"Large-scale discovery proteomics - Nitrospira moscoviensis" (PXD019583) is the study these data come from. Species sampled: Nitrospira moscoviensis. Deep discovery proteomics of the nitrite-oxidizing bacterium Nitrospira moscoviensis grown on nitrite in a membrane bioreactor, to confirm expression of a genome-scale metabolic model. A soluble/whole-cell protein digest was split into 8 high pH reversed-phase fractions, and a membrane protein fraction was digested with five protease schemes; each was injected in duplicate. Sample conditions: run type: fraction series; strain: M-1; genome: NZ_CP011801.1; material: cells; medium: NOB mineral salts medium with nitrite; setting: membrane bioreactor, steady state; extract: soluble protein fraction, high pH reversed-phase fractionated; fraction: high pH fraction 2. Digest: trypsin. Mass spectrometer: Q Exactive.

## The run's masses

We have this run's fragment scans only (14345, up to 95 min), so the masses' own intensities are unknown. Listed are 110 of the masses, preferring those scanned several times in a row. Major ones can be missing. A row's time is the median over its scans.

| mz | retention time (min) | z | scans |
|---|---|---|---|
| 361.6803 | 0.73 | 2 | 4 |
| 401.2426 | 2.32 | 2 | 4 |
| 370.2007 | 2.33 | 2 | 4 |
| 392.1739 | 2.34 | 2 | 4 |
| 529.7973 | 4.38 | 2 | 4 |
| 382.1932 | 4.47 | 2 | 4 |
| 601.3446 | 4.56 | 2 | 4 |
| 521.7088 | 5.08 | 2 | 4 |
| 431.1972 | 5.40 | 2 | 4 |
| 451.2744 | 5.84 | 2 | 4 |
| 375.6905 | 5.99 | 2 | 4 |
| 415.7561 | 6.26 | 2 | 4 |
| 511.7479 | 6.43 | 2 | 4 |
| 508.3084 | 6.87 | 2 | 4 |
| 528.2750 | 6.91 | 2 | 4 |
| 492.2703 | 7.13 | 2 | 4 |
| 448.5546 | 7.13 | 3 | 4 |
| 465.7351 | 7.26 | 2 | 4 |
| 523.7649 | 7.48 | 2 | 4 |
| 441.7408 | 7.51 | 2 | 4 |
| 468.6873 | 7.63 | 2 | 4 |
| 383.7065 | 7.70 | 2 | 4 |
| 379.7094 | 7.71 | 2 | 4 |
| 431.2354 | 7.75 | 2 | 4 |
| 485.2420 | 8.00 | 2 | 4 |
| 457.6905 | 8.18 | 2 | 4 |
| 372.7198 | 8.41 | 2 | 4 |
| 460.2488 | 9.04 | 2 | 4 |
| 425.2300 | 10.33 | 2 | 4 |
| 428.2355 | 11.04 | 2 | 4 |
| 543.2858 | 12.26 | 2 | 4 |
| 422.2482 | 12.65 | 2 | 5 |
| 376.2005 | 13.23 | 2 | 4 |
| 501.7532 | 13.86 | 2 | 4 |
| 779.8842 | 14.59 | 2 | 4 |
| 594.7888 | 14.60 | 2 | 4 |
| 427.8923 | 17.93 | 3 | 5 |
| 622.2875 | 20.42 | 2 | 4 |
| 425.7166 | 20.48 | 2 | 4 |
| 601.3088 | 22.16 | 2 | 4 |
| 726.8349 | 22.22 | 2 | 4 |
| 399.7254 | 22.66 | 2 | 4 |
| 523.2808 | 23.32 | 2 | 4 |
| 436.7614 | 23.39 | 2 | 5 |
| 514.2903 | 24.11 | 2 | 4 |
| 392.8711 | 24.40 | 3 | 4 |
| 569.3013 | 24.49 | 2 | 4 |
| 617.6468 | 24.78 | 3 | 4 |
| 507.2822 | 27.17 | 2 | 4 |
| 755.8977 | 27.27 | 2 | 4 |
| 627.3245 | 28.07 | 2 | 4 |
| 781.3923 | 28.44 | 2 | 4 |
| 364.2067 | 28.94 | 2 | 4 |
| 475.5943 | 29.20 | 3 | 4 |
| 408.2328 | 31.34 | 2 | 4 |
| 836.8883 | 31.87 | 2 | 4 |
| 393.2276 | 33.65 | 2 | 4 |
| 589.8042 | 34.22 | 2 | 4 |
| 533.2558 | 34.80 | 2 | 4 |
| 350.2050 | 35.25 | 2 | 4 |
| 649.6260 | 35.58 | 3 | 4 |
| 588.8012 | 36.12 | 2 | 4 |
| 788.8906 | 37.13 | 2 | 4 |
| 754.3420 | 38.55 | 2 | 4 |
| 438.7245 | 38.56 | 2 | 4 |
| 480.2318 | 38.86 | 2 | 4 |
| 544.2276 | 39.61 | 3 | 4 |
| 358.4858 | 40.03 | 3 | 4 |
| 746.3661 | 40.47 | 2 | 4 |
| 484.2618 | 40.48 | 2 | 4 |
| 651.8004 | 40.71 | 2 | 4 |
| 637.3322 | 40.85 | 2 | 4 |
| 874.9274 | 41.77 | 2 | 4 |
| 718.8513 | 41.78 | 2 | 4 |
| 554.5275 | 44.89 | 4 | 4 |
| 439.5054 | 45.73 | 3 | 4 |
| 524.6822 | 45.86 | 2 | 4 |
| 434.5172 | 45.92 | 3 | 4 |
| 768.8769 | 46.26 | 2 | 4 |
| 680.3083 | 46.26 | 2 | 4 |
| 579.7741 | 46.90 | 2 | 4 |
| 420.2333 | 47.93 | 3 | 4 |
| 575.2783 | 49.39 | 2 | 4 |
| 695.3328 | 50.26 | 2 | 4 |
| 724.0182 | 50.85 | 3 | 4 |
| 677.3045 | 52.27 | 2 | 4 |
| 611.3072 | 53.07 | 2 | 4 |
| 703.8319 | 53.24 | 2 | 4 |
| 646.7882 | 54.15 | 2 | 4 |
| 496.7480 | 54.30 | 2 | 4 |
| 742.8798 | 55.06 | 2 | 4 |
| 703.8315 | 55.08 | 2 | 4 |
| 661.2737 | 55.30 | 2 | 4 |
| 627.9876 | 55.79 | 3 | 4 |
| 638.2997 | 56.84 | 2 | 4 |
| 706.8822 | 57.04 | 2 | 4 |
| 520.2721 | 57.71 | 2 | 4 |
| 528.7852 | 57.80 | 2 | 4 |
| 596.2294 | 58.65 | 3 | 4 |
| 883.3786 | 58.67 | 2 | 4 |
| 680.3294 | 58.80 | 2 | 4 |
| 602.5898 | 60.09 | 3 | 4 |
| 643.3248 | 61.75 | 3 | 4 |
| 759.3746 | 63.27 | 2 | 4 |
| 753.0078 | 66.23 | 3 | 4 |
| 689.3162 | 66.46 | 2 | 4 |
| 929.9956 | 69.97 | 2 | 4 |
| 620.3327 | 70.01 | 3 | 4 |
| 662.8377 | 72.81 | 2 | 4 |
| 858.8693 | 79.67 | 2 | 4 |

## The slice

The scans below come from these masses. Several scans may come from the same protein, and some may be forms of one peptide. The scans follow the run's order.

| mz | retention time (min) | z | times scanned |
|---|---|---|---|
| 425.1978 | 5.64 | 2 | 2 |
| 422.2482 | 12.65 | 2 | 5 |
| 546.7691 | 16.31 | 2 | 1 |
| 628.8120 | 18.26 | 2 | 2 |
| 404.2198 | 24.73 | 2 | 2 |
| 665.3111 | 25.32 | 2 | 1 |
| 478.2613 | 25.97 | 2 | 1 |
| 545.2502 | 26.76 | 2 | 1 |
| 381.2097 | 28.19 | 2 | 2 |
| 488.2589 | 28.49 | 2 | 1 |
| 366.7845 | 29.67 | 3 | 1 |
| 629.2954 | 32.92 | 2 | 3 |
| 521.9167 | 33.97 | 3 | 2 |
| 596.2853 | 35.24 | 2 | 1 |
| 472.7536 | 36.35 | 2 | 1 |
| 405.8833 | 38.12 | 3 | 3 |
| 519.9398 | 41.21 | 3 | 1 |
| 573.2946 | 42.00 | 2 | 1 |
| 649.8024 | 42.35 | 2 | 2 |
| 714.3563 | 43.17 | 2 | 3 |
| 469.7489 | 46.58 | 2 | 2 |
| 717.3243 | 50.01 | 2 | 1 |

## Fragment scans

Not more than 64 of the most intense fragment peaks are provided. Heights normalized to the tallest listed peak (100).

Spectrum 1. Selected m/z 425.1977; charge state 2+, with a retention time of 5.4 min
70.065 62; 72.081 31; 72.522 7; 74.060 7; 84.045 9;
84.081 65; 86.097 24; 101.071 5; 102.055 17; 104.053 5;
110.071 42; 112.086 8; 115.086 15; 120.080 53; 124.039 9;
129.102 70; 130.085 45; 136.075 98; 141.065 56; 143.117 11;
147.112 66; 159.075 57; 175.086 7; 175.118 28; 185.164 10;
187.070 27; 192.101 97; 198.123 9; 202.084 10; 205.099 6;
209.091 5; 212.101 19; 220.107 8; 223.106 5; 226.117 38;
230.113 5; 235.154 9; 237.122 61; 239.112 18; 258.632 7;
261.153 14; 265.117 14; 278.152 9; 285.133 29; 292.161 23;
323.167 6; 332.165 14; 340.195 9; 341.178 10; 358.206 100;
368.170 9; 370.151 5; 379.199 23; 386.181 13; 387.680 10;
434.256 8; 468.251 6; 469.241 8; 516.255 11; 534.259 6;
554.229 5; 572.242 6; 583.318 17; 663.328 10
Top hit: GEFHTMK
Confidence: very high, 99%
Annotated peaks: 74.06 immonium T, 84.05 immonium E-H2O, 84.08 immonium K-NH3, 102.06 immonium E, 104.05 immonium M, 110.07 immonium H, 120.08 immonium F, 129.10 y1-H2O, 130.09 y1-NH3, 147.11 y1, 159.08 a2, 187.07 b2, 258.63 y4^2, 278.15 y2, 332.17 y5^2, 368.17 internal FHT-H2O, 370.15 internal HTM, 379.20 y3, 386.18 internal FHT, 387.68 y6-H2O^2, 516.26 y4, 554.23 b5-H2O, 572.24 b5, 663.33 y5

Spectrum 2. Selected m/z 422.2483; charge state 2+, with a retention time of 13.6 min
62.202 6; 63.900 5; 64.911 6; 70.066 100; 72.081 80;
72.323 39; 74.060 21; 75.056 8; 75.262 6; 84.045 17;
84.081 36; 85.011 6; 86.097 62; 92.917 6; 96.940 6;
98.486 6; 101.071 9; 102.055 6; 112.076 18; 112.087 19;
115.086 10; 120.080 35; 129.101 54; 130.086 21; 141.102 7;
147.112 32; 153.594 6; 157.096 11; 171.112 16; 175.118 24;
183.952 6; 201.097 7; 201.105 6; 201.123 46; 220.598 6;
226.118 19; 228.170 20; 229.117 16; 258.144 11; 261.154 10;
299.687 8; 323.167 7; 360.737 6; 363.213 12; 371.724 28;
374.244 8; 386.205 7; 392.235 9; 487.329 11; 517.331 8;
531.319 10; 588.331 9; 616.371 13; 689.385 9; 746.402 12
Top hit: LDQLLNK
Confidence: high, 95%
Annotated peaks: 84.05 immonium Q-NH3, 84.08 immonium K-NH3, 86.10 immonium L/I, 101.07 immonium Q, 129.10 y1-H2O, 130.09 y1-NH3, 147.11 y1, 201.12 a2, 229.12 b2, 261.15 y2, 299.69 y5-NH3^2, 374.24 y3, 487.33 y4

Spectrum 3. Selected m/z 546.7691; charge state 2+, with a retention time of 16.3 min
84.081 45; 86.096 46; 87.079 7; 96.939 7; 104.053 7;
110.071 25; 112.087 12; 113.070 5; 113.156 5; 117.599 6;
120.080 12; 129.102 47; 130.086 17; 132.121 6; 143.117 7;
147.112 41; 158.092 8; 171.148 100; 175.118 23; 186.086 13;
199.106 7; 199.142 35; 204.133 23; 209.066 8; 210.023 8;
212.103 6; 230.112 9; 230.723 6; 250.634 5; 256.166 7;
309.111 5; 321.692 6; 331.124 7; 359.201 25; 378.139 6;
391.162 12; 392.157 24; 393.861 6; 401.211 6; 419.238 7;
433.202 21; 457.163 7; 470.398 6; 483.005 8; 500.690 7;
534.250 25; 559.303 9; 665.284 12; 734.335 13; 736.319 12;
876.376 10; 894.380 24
Top hit: VVGTAMTGGDGK
Confidence: very high, 99%
Annotated peaks: 84.08 immonium K-NH3, 104.05 immonium M, 129.10 y1-H2O, 130.09 y1-NH3, 147.11 y1, 171.15 a2, 199.14 b2, 204.13 y2, 212.10 internal GTA-H2O, 230.11 internal GTA, 256.17 b3, 331.12 internal TGGD, 433.20 y5, 534.25 y6, 665.28 y7, 736.32 y8, 876.38 y10-H2O, 894.38 y10

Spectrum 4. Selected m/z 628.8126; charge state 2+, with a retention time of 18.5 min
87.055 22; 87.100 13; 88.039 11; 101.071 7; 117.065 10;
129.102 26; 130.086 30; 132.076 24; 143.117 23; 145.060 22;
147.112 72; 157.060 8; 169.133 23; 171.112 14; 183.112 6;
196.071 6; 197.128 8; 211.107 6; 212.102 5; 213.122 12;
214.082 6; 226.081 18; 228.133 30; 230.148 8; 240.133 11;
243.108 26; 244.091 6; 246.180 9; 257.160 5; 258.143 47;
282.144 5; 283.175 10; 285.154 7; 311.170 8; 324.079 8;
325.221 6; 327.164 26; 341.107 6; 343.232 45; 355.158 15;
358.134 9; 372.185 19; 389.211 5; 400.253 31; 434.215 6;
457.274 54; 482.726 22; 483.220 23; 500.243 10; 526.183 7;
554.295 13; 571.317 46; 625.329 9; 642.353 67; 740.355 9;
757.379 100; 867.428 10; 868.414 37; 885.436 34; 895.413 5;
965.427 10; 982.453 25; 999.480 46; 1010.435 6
Top hit: SGLNQDANGGPVK
Confidence: very high, 99%
Annotated peaks: 87.06 immonium N, 88.04 immonium D, 101.07 immonium Q, 117.07 a2, 129.10 y1-H2O, 130.09 y1-NH3, 143.12 internal GL-CO, 145.06 b2, 147.11 y1, 169.13 internal PV-CO, 171.11 internal GL, 197.13 internal PV, 212.10 internal GGP, 228.13 internal LN, 230.15 a3, 240.13 b3-H2O, 243.11 internal NQ, 244.09 internal QD, 246.18 y2, 258.14 b3, 285.15 internal GLN, 311.17 internal GGPV, 325.22 y3-H2O, 343.23 y3, 355.16 b4-NH3, 358.13 internal NQD, 372.19 b4, 400.25 y4, 434.22 y9-H2O^2, 457.27 y5, 483.22 b5-NH3, 500.24 b5, 554.30 y6-NH3, 571.32 y6, 625.33 y7-NH3, 642.35 y7, 740.36 y8-NH3, 757.38 y8, 867.43 y9-H2O, 868.41 y9-NH3, 885.44 y9, 982.45 y10-NH3, 999.48 y10

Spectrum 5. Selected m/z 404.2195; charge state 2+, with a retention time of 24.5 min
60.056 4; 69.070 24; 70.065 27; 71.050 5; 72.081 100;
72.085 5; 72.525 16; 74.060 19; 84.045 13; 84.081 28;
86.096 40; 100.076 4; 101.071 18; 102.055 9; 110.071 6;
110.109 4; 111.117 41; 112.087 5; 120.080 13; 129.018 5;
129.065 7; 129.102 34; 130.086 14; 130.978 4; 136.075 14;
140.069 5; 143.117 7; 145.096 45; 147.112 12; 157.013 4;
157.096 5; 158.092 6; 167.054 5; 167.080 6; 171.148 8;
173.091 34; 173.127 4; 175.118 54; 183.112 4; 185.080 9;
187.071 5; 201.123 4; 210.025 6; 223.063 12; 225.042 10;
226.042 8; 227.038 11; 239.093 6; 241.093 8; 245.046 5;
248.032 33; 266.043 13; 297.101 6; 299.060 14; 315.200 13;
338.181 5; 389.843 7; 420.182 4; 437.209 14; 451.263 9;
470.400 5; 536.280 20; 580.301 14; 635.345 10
Top hit: AGVEIYR
Confidence: high, 95%
Annotated peaks: 72.08 immonium V, 84.05 immonium E-H2O, 86.10 immonium L/I, 101.07 a2, 102.06 immonium E, 112.09 immonium R-NH3, 129.07 b2, 136.08 immonium Y, 158.09 y1-NH3, 175.12 y1, 338.18 y2, 451.26 y3, 580.30 y4

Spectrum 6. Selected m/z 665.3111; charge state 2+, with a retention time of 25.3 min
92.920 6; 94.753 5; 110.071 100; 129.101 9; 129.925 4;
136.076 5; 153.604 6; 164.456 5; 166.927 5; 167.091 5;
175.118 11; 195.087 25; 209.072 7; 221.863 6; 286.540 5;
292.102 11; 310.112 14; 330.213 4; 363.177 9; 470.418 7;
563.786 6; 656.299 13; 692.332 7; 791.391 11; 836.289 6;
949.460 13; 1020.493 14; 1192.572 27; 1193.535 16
Top hit: HGDASAVTVEMGR
Confidence: very high, 99%
Annotated peaks: 110.07 immonium H, 167.09 a2, 175.12 y1, 195.09 b2, 292.10 b3-H2O, 310.11 b3, 363.18 y3, 656.30 prec-H2O^2, 692.33 y6, 791.39 y7, 949.46 y9, 1020.49 y10, 1192.57 y12

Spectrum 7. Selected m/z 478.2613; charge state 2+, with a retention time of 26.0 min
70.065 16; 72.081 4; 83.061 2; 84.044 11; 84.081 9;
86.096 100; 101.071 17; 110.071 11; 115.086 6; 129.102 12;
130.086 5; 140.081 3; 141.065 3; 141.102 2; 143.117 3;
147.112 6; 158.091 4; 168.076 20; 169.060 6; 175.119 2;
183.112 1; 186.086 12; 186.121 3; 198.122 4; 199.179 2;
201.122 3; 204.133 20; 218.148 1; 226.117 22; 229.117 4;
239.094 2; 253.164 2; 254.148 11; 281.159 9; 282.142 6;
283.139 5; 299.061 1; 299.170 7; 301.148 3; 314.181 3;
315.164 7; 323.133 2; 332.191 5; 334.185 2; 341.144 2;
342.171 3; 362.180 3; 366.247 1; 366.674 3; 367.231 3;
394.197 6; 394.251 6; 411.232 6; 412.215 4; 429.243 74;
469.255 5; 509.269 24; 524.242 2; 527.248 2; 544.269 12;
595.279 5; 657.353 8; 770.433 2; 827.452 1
Top hit: QGILDPQGK
Confidence: very high, 99%
Annotated peaks: 70.07 immonium P, 84.04 immonium Q-NH3, 84.08 immonium K-NH3, 86.10 immonium L/I, 101.07 a1, 129.10 y1-H2O, 130.09 y1-NH3, 147.11 y1, 158.09 a2, 168.08 b2-H2O, 169.06 b2-NH3, 186.09 b2, 186.12 y2-H2O, 198.12 internal PQ-CO, 201.12 internal LD-CO, 204.13 y2, 226.12 internal PQ, 229.12 internal LD, 281.16 b3-H2O, 282.14 b3-NH3, 283.14 internal PQG, 299.17 b3, 314.18 y3-H2O, 315.16 y3-NH3, 332.19 y3, 341.14 internal DPQ, 411.23 y4-H2O, 412.22 y4-NH3, 429.24 y4, 469.26 prec-H2O^2, 509.27 b5-H2O, 527.25 y5-NH3, 544.27 y5, 657.35 y6, 770.43 y7, 827.45 y8

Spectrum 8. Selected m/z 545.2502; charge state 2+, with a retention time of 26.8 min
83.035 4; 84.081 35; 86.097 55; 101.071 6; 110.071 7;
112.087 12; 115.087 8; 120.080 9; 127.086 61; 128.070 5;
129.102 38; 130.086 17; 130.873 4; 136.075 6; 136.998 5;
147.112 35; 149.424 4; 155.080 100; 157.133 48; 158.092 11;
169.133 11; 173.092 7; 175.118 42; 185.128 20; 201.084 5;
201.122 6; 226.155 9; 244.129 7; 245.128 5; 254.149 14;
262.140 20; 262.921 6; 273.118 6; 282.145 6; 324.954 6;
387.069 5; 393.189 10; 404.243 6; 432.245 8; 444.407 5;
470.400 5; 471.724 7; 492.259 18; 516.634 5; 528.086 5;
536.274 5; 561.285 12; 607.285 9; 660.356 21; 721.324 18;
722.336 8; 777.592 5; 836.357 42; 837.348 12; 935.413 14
Top hit: GPVDNDVMSR
Confidence: very high, 99%
Annotated peaks: 112.09 immonium R-NH3, 127.09 a2, 155.08 b2, 158.09 y1-NH3, 175.12 y1, 226.16 a3, 245.13 y2-NH3, 254.15 b3, 393.19 y3, 492.26 y4, 607.29 y5, 721.32 y6, 836.36 y7, 935.41 y8

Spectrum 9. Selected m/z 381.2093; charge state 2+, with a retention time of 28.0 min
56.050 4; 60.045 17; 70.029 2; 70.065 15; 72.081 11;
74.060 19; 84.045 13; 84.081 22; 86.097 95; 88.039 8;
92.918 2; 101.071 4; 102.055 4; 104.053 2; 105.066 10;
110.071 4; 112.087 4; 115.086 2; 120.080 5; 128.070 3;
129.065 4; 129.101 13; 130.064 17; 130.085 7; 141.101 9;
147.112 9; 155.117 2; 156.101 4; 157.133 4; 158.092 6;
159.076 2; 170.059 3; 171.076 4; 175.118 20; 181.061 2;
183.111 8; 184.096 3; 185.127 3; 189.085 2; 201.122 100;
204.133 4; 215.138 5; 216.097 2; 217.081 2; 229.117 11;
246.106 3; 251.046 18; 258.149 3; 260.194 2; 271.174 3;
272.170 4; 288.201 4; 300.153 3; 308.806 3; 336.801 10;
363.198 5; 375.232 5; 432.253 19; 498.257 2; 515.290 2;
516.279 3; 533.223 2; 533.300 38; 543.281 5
Top hit: DLTGSLR
Confidence: very high, 98%
Annotated peaks: 60.05 immonium S, 74.06 immonium T, 86.10 immonium L/I, 88.04 a1, 112.09 immonium R-NH3, 158.09 y1-NH3, 159.08 internal TG, 175.12 y1, 201.12 a2, 215.14 internal LT, 229.12 b2, 246.11 internal TGS, 258.15 y5-H2O^2, 271.17 y2-NH3, 288.20 y2, 375.23 y3, 432.25 y4, 515.29 y5-H2O, 516.28 y5-NH3, 533.30 y5

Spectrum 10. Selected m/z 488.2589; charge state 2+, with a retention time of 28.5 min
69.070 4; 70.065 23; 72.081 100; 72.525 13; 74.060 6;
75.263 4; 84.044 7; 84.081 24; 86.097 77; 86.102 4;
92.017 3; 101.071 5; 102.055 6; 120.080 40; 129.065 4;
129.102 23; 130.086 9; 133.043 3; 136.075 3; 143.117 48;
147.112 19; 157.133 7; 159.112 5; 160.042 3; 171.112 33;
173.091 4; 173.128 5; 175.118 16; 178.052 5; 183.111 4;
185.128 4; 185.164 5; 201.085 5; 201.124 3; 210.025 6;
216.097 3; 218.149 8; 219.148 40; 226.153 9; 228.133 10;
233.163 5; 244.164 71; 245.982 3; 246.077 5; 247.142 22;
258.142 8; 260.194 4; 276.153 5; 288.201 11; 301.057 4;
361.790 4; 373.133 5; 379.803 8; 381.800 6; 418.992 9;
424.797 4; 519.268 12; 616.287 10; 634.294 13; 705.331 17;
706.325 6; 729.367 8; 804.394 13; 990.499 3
Top hit: VFIAEGDPK
Confidence: low, 45%
Annotated peaks: 70.07 immonium P, 72.08 immonium V, 84.04 immonium E-H2O, 84.08 immonium K-NH3, 86.10 immonium L/I, 102.06 immonium E, 120.08 immonium F, 129.10 y1-H2O, 130.09 y1-NH3, 147.11 y1, 157.13 internal IA-CO, 173.09 internal AE-CO, 185.13 internal IA, 201.09 internal AE, 219.15 a2, 226.15 y2-H2O, 244.16 y2, 247.14 b2, 373.13 internal AEGD, 616.29 y6, 729.37 y7

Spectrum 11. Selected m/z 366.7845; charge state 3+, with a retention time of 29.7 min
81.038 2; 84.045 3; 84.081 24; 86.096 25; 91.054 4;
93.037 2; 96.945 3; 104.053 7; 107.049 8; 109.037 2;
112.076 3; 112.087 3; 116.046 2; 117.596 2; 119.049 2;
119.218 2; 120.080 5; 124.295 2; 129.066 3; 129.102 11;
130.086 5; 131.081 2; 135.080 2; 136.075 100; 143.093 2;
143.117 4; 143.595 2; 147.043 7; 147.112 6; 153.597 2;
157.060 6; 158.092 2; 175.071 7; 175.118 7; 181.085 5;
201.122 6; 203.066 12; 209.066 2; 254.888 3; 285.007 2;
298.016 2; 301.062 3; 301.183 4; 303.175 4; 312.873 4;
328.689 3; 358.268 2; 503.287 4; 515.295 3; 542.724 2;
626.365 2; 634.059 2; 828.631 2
Top hit: not identified

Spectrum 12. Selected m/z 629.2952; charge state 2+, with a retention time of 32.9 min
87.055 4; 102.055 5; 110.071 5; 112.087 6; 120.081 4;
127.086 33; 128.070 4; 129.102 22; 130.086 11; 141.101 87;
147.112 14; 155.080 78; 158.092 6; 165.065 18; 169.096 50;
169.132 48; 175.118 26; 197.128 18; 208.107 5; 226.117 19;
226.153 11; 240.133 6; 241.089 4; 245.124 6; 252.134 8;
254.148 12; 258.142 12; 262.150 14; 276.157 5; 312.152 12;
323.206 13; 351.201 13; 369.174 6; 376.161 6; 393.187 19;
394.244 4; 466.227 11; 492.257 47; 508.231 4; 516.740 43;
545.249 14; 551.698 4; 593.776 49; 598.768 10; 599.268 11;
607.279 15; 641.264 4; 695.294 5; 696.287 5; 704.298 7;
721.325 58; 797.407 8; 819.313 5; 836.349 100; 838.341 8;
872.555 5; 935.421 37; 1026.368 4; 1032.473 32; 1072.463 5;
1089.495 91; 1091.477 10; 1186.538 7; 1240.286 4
Relative to scan 8, this peptide measures about 168.09 Da heavier. Shared peaks include scan 8's y1, y3, y4, y5, y6, y7 and y8.
Top hit: APGPVDNDVMSR
Confidence: very high, 99%
Annotated peaks: 87.06 immonium N, 112.09 immonium R-NH3, 127.09 internal PG-CO, 141.10 a2, 155.08 internal PG, 158.09 y1-NH3, 169.10 b2, 169.13 internal PV-CO, 175.12 y1, 197.13 internal PV, 208.11 b3-H2O, 226.12 b3, 245.12 y2-NH3, 252.13 internal PGP, 254.15 internal GPV, 262.15 y2, 312.15 internal PVD, 351.20 internal PGPV, 369.17 internal GPVD, 376.16 y3-NH3, 393.19 y3, 466.23 internal PGPVD, 492.26 y4, 508.23 y9-NH3^2, 516.74 y9^2, 545.25 y10^2, 593.78 y11^2, 607.28 y5, 704.30 y6-NH3, 721.33 y6, 836.35 y7, 935.42 y8, 1032.47 y9, 1072.46 y10-NH3, 1089.50 y10, 1186.54 y11

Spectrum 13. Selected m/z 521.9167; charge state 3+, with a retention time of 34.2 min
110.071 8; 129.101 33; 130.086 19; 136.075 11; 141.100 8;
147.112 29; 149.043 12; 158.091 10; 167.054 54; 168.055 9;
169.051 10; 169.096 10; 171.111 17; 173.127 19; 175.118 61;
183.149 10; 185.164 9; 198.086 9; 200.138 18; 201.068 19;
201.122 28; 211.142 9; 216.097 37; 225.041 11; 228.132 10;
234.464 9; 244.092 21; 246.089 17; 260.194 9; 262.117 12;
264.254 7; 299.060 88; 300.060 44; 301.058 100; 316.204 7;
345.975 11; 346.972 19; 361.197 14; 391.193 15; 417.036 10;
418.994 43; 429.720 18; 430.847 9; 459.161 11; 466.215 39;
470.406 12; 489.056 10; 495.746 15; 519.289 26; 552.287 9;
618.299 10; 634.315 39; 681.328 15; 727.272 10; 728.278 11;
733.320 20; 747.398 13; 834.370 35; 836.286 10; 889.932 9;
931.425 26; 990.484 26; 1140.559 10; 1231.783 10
Top hit: MNTNIDQIDKTDR
Confidence: very high, 99%
Annotated peaks: 158.09 y1-NH3, 175.12 y1, 246.09 b2, 391.19 y3, 429.72 y7-NH3^2, 495.75 y8^2, 519.29 y4, 552.29 y9^2, 634.32 y5, 747.40 y6, 990.48 y8

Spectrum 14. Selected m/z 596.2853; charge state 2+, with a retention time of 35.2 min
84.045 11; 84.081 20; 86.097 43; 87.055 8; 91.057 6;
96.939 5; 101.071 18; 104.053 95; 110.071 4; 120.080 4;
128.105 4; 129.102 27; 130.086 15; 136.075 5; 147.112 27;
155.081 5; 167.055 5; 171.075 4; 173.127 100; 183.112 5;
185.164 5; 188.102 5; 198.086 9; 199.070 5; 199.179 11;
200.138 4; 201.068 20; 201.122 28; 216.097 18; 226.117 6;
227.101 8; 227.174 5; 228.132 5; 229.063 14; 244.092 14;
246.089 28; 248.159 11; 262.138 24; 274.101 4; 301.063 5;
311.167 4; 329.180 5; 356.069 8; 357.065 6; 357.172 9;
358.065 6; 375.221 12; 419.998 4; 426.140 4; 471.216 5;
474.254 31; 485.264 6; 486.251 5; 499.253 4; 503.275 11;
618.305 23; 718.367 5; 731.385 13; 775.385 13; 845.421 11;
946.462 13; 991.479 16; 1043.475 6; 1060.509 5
Compared with scan 13, this peptide measures about 372.17 Da lighter. The peaks in common include that scan's b2. Moved by the same mass: scan 13's y4 to 147.11 (y1 here), y5 to 262.14 (y2 here), y6 to 375.22 (y3 here), y8 to 618.31 (y5 here).
Top hit: MNTNIDQIDK
Confidence: very high, 99%
Annotated peaks: 84.05 immonium Q-NH3, 84.08 immonium K-NH3, 86.10 immonium L/I, 87.06 immonium N, 101.07 immonium Q, 104.05 immonium M, 129.10 y1-H2O, 130.09 y1-NH3, 147.11 y1, 229.06 b2-NH3, 246.09 b2, 262.14 y2, 311.17 internal TNI-H2O, 329.18 internal TNI, 357.17 internal IDQ, 375.22 y3, 471.22 internal NIDQ, 485.26 y4-H2O, 486.25 y4-NH3, 503.28 y4, 618.31 y5, 731.39 y6, 845.42 y7, 946.46 y8, 1043.48 y9-NH3, 1060.51 y9

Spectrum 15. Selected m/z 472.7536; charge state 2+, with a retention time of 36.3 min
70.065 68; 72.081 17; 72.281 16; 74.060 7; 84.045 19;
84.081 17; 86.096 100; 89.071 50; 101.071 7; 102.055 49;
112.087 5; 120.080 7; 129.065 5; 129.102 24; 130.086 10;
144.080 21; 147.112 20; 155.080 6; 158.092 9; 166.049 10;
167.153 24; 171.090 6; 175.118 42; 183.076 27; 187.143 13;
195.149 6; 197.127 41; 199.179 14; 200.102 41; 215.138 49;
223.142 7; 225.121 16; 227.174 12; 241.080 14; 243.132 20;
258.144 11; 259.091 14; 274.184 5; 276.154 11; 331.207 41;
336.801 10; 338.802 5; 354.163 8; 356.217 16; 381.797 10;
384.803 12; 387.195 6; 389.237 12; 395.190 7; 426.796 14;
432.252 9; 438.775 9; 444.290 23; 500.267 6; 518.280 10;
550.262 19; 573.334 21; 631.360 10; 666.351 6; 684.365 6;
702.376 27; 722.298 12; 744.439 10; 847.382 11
Top hit: ELEELGVR
Confidence: very high, 99%
Annotated peaks: 72.08 immonium V, 84.05 immonium E-H2O, 86.10 immonium L/I, 102.06 a1, 112.09 immonium R-NH3, 158.09 y1-NH3, 175.12 y1, 215.14 a2, 225.12 b2-H2O, 243.13 b2, 274.18 y2, 331.21 y3, 354.16 b3-H2O, 444.29 y4, 573.33 y5, 684.37 y6-H2O, 702.38 y6

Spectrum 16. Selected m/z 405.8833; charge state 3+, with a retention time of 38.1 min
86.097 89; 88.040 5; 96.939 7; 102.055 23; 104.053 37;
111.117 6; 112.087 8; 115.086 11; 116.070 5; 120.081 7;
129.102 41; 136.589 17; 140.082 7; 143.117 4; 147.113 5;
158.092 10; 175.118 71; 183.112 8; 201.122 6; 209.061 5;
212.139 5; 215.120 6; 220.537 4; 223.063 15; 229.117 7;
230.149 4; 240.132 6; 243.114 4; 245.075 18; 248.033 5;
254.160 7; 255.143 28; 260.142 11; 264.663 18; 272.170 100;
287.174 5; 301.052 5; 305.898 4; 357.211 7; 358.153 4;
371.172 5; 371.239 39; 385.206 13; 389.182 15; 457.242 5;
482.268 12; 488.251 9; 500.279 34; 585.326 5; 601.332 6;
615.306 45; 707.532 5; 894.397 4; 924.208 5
Top hit: MKEVLDEVPR
Confidence: very high, 98%
Annotated peaks: 86.10 immonium L/I, 88.04 immonium D, 102.06 immonium E, 104.05 immonium M, 112.09 immonium R-NH3, 136.59 y2^2, 158.09 y1-NH3, 175.12 y1, 201.12 internal EV-CO, 229.12 internal EV, 243.11 b2-NH3, 245.08 internal DE, 254.16 y2-H2O, 255.14 y2-NH3, 260.14 b2, 272.17 y2, 357.21 internal KEV, 371.17 b3-H2O, 371.24 y3, 389.18 b3, 482.27 y4-H2O, 488.25 b4, 500.28 y4, 601.33 b5, 615.31 y5

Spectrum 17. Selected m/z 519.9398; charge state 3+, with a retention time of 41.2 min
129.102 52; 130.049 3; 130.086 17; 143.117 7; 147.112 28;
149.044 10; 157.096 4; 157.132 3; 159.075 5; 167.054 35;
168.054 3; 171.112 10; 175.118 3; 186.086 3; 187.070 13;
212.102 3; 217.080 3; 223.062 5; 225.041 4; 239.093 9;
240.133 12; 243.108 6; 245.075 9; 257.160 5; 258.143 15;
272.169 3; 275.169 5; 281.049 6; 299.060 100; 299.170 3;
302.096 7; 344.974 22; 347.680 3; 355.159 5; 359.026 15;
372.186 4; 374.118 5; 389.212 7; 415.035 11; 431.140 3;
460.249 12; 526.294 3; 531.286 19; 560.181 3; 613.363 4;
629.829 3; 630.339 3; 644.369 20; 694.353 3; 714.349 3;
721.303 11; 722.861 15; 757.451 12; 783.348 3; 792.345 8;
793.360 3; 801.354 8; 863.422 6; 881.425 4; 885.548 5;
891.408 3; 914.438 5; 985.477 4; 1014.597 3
Top hit: IGEDEEKILAANQK
Confidence: very high, 99%
Annotated peaks: 129.10 y1-H2O, 130.09 y1-NH3, 143.12 a2, 147.11 y1, 171.11 b2, 257.16 y2-H2O, 258.14 y2-NH3, 275.17 y2, 302.10 internal GED, 372.19 y3-NH3, 374.12 internal EDE, 389.21 y3, 431.14 internal GEDE, 460.25 y4, 531.29 y5, 629.83 y11^2, 644.37 y6, 694.35 y12^2, 714.35 y13-NH3^2, 722.86 y13^2, 757.45 y7, 783.35 b7-H2O, 801.35 b7, 885.55 y8, 914.44 b8, 1014.60 y9

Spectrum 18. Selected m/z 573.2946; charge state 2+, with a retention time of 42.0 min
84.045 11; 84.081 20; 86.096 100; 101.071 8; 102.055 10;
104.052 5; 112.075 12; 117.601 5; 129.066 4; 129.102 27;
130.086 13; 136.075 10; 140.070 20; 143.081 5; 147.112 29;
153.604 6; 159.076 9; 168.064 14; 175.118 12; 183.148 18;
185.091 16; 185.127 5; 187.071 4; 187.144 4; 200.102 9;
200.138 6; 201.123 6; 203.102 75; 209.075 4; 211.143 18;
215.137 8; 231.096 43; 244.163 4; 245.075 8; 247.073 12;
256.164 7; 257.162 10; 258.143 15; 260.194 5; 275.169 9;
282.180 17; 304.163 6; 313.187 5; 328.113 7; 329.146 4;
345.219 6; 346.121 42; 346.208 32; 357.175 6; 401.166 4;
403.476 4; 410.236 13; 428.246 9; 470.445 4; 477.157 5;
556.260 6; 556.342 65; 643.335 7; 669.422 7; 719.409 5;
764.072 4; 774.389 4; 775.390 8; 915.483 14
Top hit: TEDMLPIAQK
Confidence: very high, 99%
Annotated peaks: 84.05 immonium E-H2O, 84.08 immonium K-NH3, 86.10 immonium L/I, 101.07 immonium Q, 102.06 immonium E, 104.05 immonium M, 129.10 y1-H2O, 130.09 y1-NH3, 147.11 y1, 183.15 internal LP-CO, 185.13 internal IA, 200.10 internal AQ, 203.10 a2, 211.14 internal LP, 231.10 b2, 245.08 internal ED, 247.07 internal DM, 258.14 y2-NH3, 275.17 y2, 282.18 internal PIA, 313.19 internal IAQ, 328.11 b3-H2O, 346.12 b3, 346.21 y3, 410.24 internal PIAQ, 477.16 b4, 556.34 y5, 669.42 y6, 915.48 y8

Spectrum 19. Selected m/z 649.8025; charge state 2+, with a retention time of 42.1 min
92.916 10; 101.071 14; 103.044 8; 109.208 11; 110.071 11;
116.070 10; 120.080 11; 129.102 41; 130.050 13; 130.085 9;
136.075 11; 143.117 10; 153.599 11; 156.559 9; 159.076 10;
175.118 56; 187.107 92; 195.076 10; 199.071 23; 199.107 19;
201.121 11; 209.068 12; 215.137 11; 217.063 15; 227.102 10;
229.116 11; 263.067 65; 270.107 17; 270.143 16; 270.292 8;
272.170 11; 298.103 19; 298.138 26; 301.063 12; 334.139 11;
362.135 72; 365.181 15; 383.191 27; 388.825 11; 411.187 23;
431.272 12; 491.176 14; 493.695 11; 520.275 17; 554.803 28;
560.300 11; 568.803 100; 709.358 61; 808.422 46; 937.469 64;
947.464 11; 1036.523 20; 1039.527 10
Top hit: M[+15.9949]DVEVGSNLYR
Confidence: very high, 99%
Annotated peaks: 136.08 immonium Y, 175.12 y1, 199.07 b2-CH4SO, 263.07 b2, 298.14 b3-CH4SO, 334.14 a3, 362.14 b3, 491.18 b4, 709.36 y6, 808.42 y7, 937.47 y8

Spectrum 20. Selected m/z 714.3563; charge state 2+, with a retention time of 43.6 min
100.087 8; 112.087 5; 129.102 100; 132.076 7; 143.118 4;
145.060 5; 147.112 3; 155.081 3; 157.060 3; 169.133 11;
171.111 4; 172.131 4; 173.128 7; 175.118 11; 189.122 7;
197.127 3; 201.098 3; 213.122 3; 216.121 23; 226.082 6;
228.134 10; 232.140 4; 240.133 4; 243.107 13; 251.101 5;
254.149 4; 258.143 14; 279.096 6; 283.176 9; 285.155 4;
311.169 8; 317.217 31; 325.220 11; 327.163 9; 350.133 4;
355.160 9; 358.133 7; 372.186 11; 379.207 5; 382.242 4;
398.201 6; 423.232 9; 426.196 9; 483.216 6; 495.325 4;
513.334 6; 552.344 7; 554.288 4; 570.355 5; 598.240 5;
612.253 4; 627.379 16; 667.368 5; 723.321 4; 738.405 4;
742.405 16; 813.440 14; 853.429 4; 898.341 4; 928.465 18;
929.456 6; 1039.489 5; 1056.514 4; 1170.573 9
Compared with scan 4, the neutral mass is about 171.09 Da heavier. Recurring here: that scan's b2, b3 and b4. Shifted by that mass: scan 4's y6 to 742.41 (y8 here), y7 to 813.44 (y9 here), y8 to 928.47 (y10 here), y9 to 1056.51 (y11 here), y10 to 1170.57 (y12 here).
Top hit: SGLNQDAN[+0.9840]GGPVKLG
Confidence: very high, 99%
Annotated peaks: 145.06 b2, 171.11 y2-H2O, 189.12 y2, 240.13 b3-H2O, 254.15 internal GPV, 258.14 b3, 285.16 internal GLN, 311.17 internal GGPV, 317.22 y3, 325.22 internal PVK, 355.16 b4-NH3, 358.13 internal NQD, 372.19 b4, 382.24 internal GPVK, 483.22 b5-NH3, 513.33 y5, 570.36 y6, 598.24 b6-NH3, 627.38 y7, 742.41 y8, 813.44 y9, 898.34 b10-NH3, 928.47 y10, 1039.49 y11-NH3, 1056.51 y11, 1170.57 y12

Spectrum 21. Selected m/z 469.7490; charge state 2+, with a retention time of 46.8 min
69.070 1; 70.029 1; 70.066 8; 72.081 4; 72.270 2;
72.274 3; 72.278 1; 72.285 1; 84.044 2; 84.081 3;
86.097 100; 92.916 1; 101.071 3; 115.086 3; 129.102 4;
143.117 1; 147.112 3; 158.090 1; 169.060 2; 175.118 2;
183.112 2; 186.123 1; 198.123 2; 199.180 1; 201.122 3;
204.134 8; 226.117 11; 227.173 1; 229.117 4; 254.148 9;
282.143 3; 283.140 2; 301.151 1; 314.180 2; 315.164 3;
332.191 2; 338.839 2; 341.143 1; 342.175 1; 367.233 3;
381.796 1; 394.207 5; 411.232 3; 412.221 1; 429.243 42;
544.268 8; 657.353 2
Compared with scan 7, this peptide measures about 17.02 Da lighter. The peaks in common include that scan's y1, y2, y3, y4, y5 and y6. Moved by the same mass: scan 7's b2 to 169.06, b3 to 282.14.
Top hit: [-17.0265]-QGILDPQGK
Confidence: very high, 99%
Annotated peaks: 70.07 immonium P, 84.04 a1, 84.08 immonium K-NH3, 86.10 immonium L/I, 101.07 immonium Q, 129.10 y1-H2O, 147.11 y1, 169.06 b2, 186.12 y2-H2O, 198.12 internal PQ-CO, 199.18 internal IL-CO, 201.12 internal LD-CO, 204.13 y2, 226.12 internal PQ, 227.17 internal IL, 229.12 internal LD, 254.15 a3, 282.14 b3, 283.14 internal PQG, 314.18 y3-H2O, 315.16 y3-NH3, 332.19 y3, 341.14 internal DPQ, 411.23 y4-H2O, 412.22 y4-NH3, 429.24 y4, 544.27 y5, 657.35 y6

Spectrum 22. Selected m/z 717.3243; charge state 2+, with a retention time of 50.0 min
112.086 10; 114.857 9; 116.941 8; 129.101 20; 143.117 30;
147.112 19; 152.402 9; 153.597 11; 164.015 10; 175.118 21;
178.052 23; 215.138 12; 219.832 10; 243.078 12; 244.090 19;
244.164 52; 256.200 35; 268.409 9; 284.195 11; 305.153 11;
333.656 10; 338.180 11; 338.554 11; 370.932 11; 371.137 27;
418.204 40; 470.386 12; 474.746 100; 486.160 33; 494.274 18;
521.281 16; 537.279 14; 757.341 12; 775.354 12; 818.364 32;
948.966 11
Top hit: [-17.0265]-QMQDIPEDRYR
Confidence: very high, 99%
Annotated peaks: 112.09 immonium R-NH3, 175.12 y1, 243.08 b2, 244.09 internal QD, 338.18 y2, 371.14 b3, 418.20 y6^2, 474.75 y7^2, 486.16 b4, 494.27 y3, 818.36 y6-NH3

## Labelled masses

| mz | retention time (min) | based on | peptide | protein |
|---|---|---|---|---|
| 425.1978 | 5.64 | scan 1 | GEFHTMK | Uncharacterized protein (A0A0K2GCG4) |
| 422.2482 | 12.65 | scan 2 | LDQLLNK | Uncharacterized protein (A0A0K2G9G2) |
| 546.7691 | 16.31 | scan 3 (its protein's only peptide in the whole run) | VVGTAMTGGDGK | Uncharacterized protein (A0A0K2GAB3) (rests on one peptide) |
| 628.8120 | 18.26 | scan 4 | SGLNQDANGGPVK | Uncharacterized protein (A0A0K2GCG4) |
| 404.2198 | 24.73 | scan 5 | AGVEIYR | Transcriptional regulator, NifA subfamily, Fis Family (A0A0K2GHP8) |
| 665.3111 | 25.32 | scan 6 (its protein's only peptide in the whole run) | HGDASAVTVEMGR | dapF (rests on one peptide) |
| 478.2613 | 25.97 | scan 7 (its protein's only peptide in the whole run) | QGILDPQGK | purS (rests on one peptide) |
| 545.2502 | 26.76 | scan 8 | GPVDNDVMSR | pycB |
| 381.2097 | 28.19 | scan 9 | DLTGSLR | Uncharacterized protein (A0A0K2G9G2) |
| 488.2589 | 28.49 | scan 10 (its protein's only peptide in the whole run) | VFIAEGDPK (only a guess) | mutY, if the peptide is right (rests on one peptide) |
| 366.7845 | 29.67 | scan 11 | unlabelled | - |
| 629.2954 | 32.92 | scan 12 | APGPVDNDVMSR | pycB |
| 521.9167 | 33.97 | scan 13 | MNTNIDQIDKTDR | Response regulatory domain-containing protein (A0A0K2G929) |
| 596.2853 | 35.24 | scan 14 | MNTNIDQIDK | Response regulatory domain-containing protein (A0A0K2G929) |
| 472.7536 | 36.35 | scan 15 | ELEELGVR | Transcriptional regulator, NifA subfamily, Fis Family (A0A0K2GHP8) |
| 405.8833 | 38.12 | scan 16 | MKEVLDEVPR | pycB |
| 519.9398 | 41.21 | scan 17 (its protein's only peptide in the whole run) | IGEDEEKILAANQK | proA (rests on one peptide) |
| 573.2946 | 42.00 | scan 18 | TEDMLPIAQK | pycB |
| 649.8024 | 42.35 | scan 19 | M[+15.9949]DVEVGSNLYR | Uncharacterized protein (A0A0K2GCG4) |
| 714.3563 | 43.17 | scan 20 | SGLNQDAN[+0.9840]GGPVKLG | Uncharacterized protein (A0A0K2GCG4) |
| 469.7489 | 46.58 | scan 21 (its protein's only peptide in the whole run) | [-17.0265]-QGILDPQGK | purS (rests on one peptide) |
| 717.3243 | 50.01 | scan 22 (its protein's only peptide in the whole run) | [-17.0265]-QMQDIPEDRYR | Hemerythrin-like domain-containing protein (A0A0K2GHI6) (rests on one peptide) |

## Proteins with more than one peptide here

- Scans 1, 4, 19 and 20: 4 peptides of Uncharacterized protein (NITMOv2_2235, A0A0K2GCG4). These scans cover residues 1-11, 102-108 and 127-141 of its 141 residues.
- Scans 2 and 9: 2 peptides of Uncharacterized protein (NITMOv2_1180, A0A0K2G9G2). These scans cover residues 115-121 and 145-151 of its 151 residues.
- Scans 5 and 15: 2 peptides of Transcriptional regulator, NifA subfamily, Fis Family (NITMOv2_4005, A0A0K2GHP8). These scans cover residues 166-172 and 279-286 of its 797 residues.
- Scans 8, 12, 16 and 18: 4 peptides of Pyruvate carboxylase subunit B (pycB, A0A0K2G978). These scans cover residues 66-75, 358-367 and 417-428 of its 651 residues.
- Scans 13 and 14: 2 peptides of Response regulatory domain-containing protein (NITMOv2_0945, A0A0K2G929). These scans cover residues 1-13 of its 147 residues.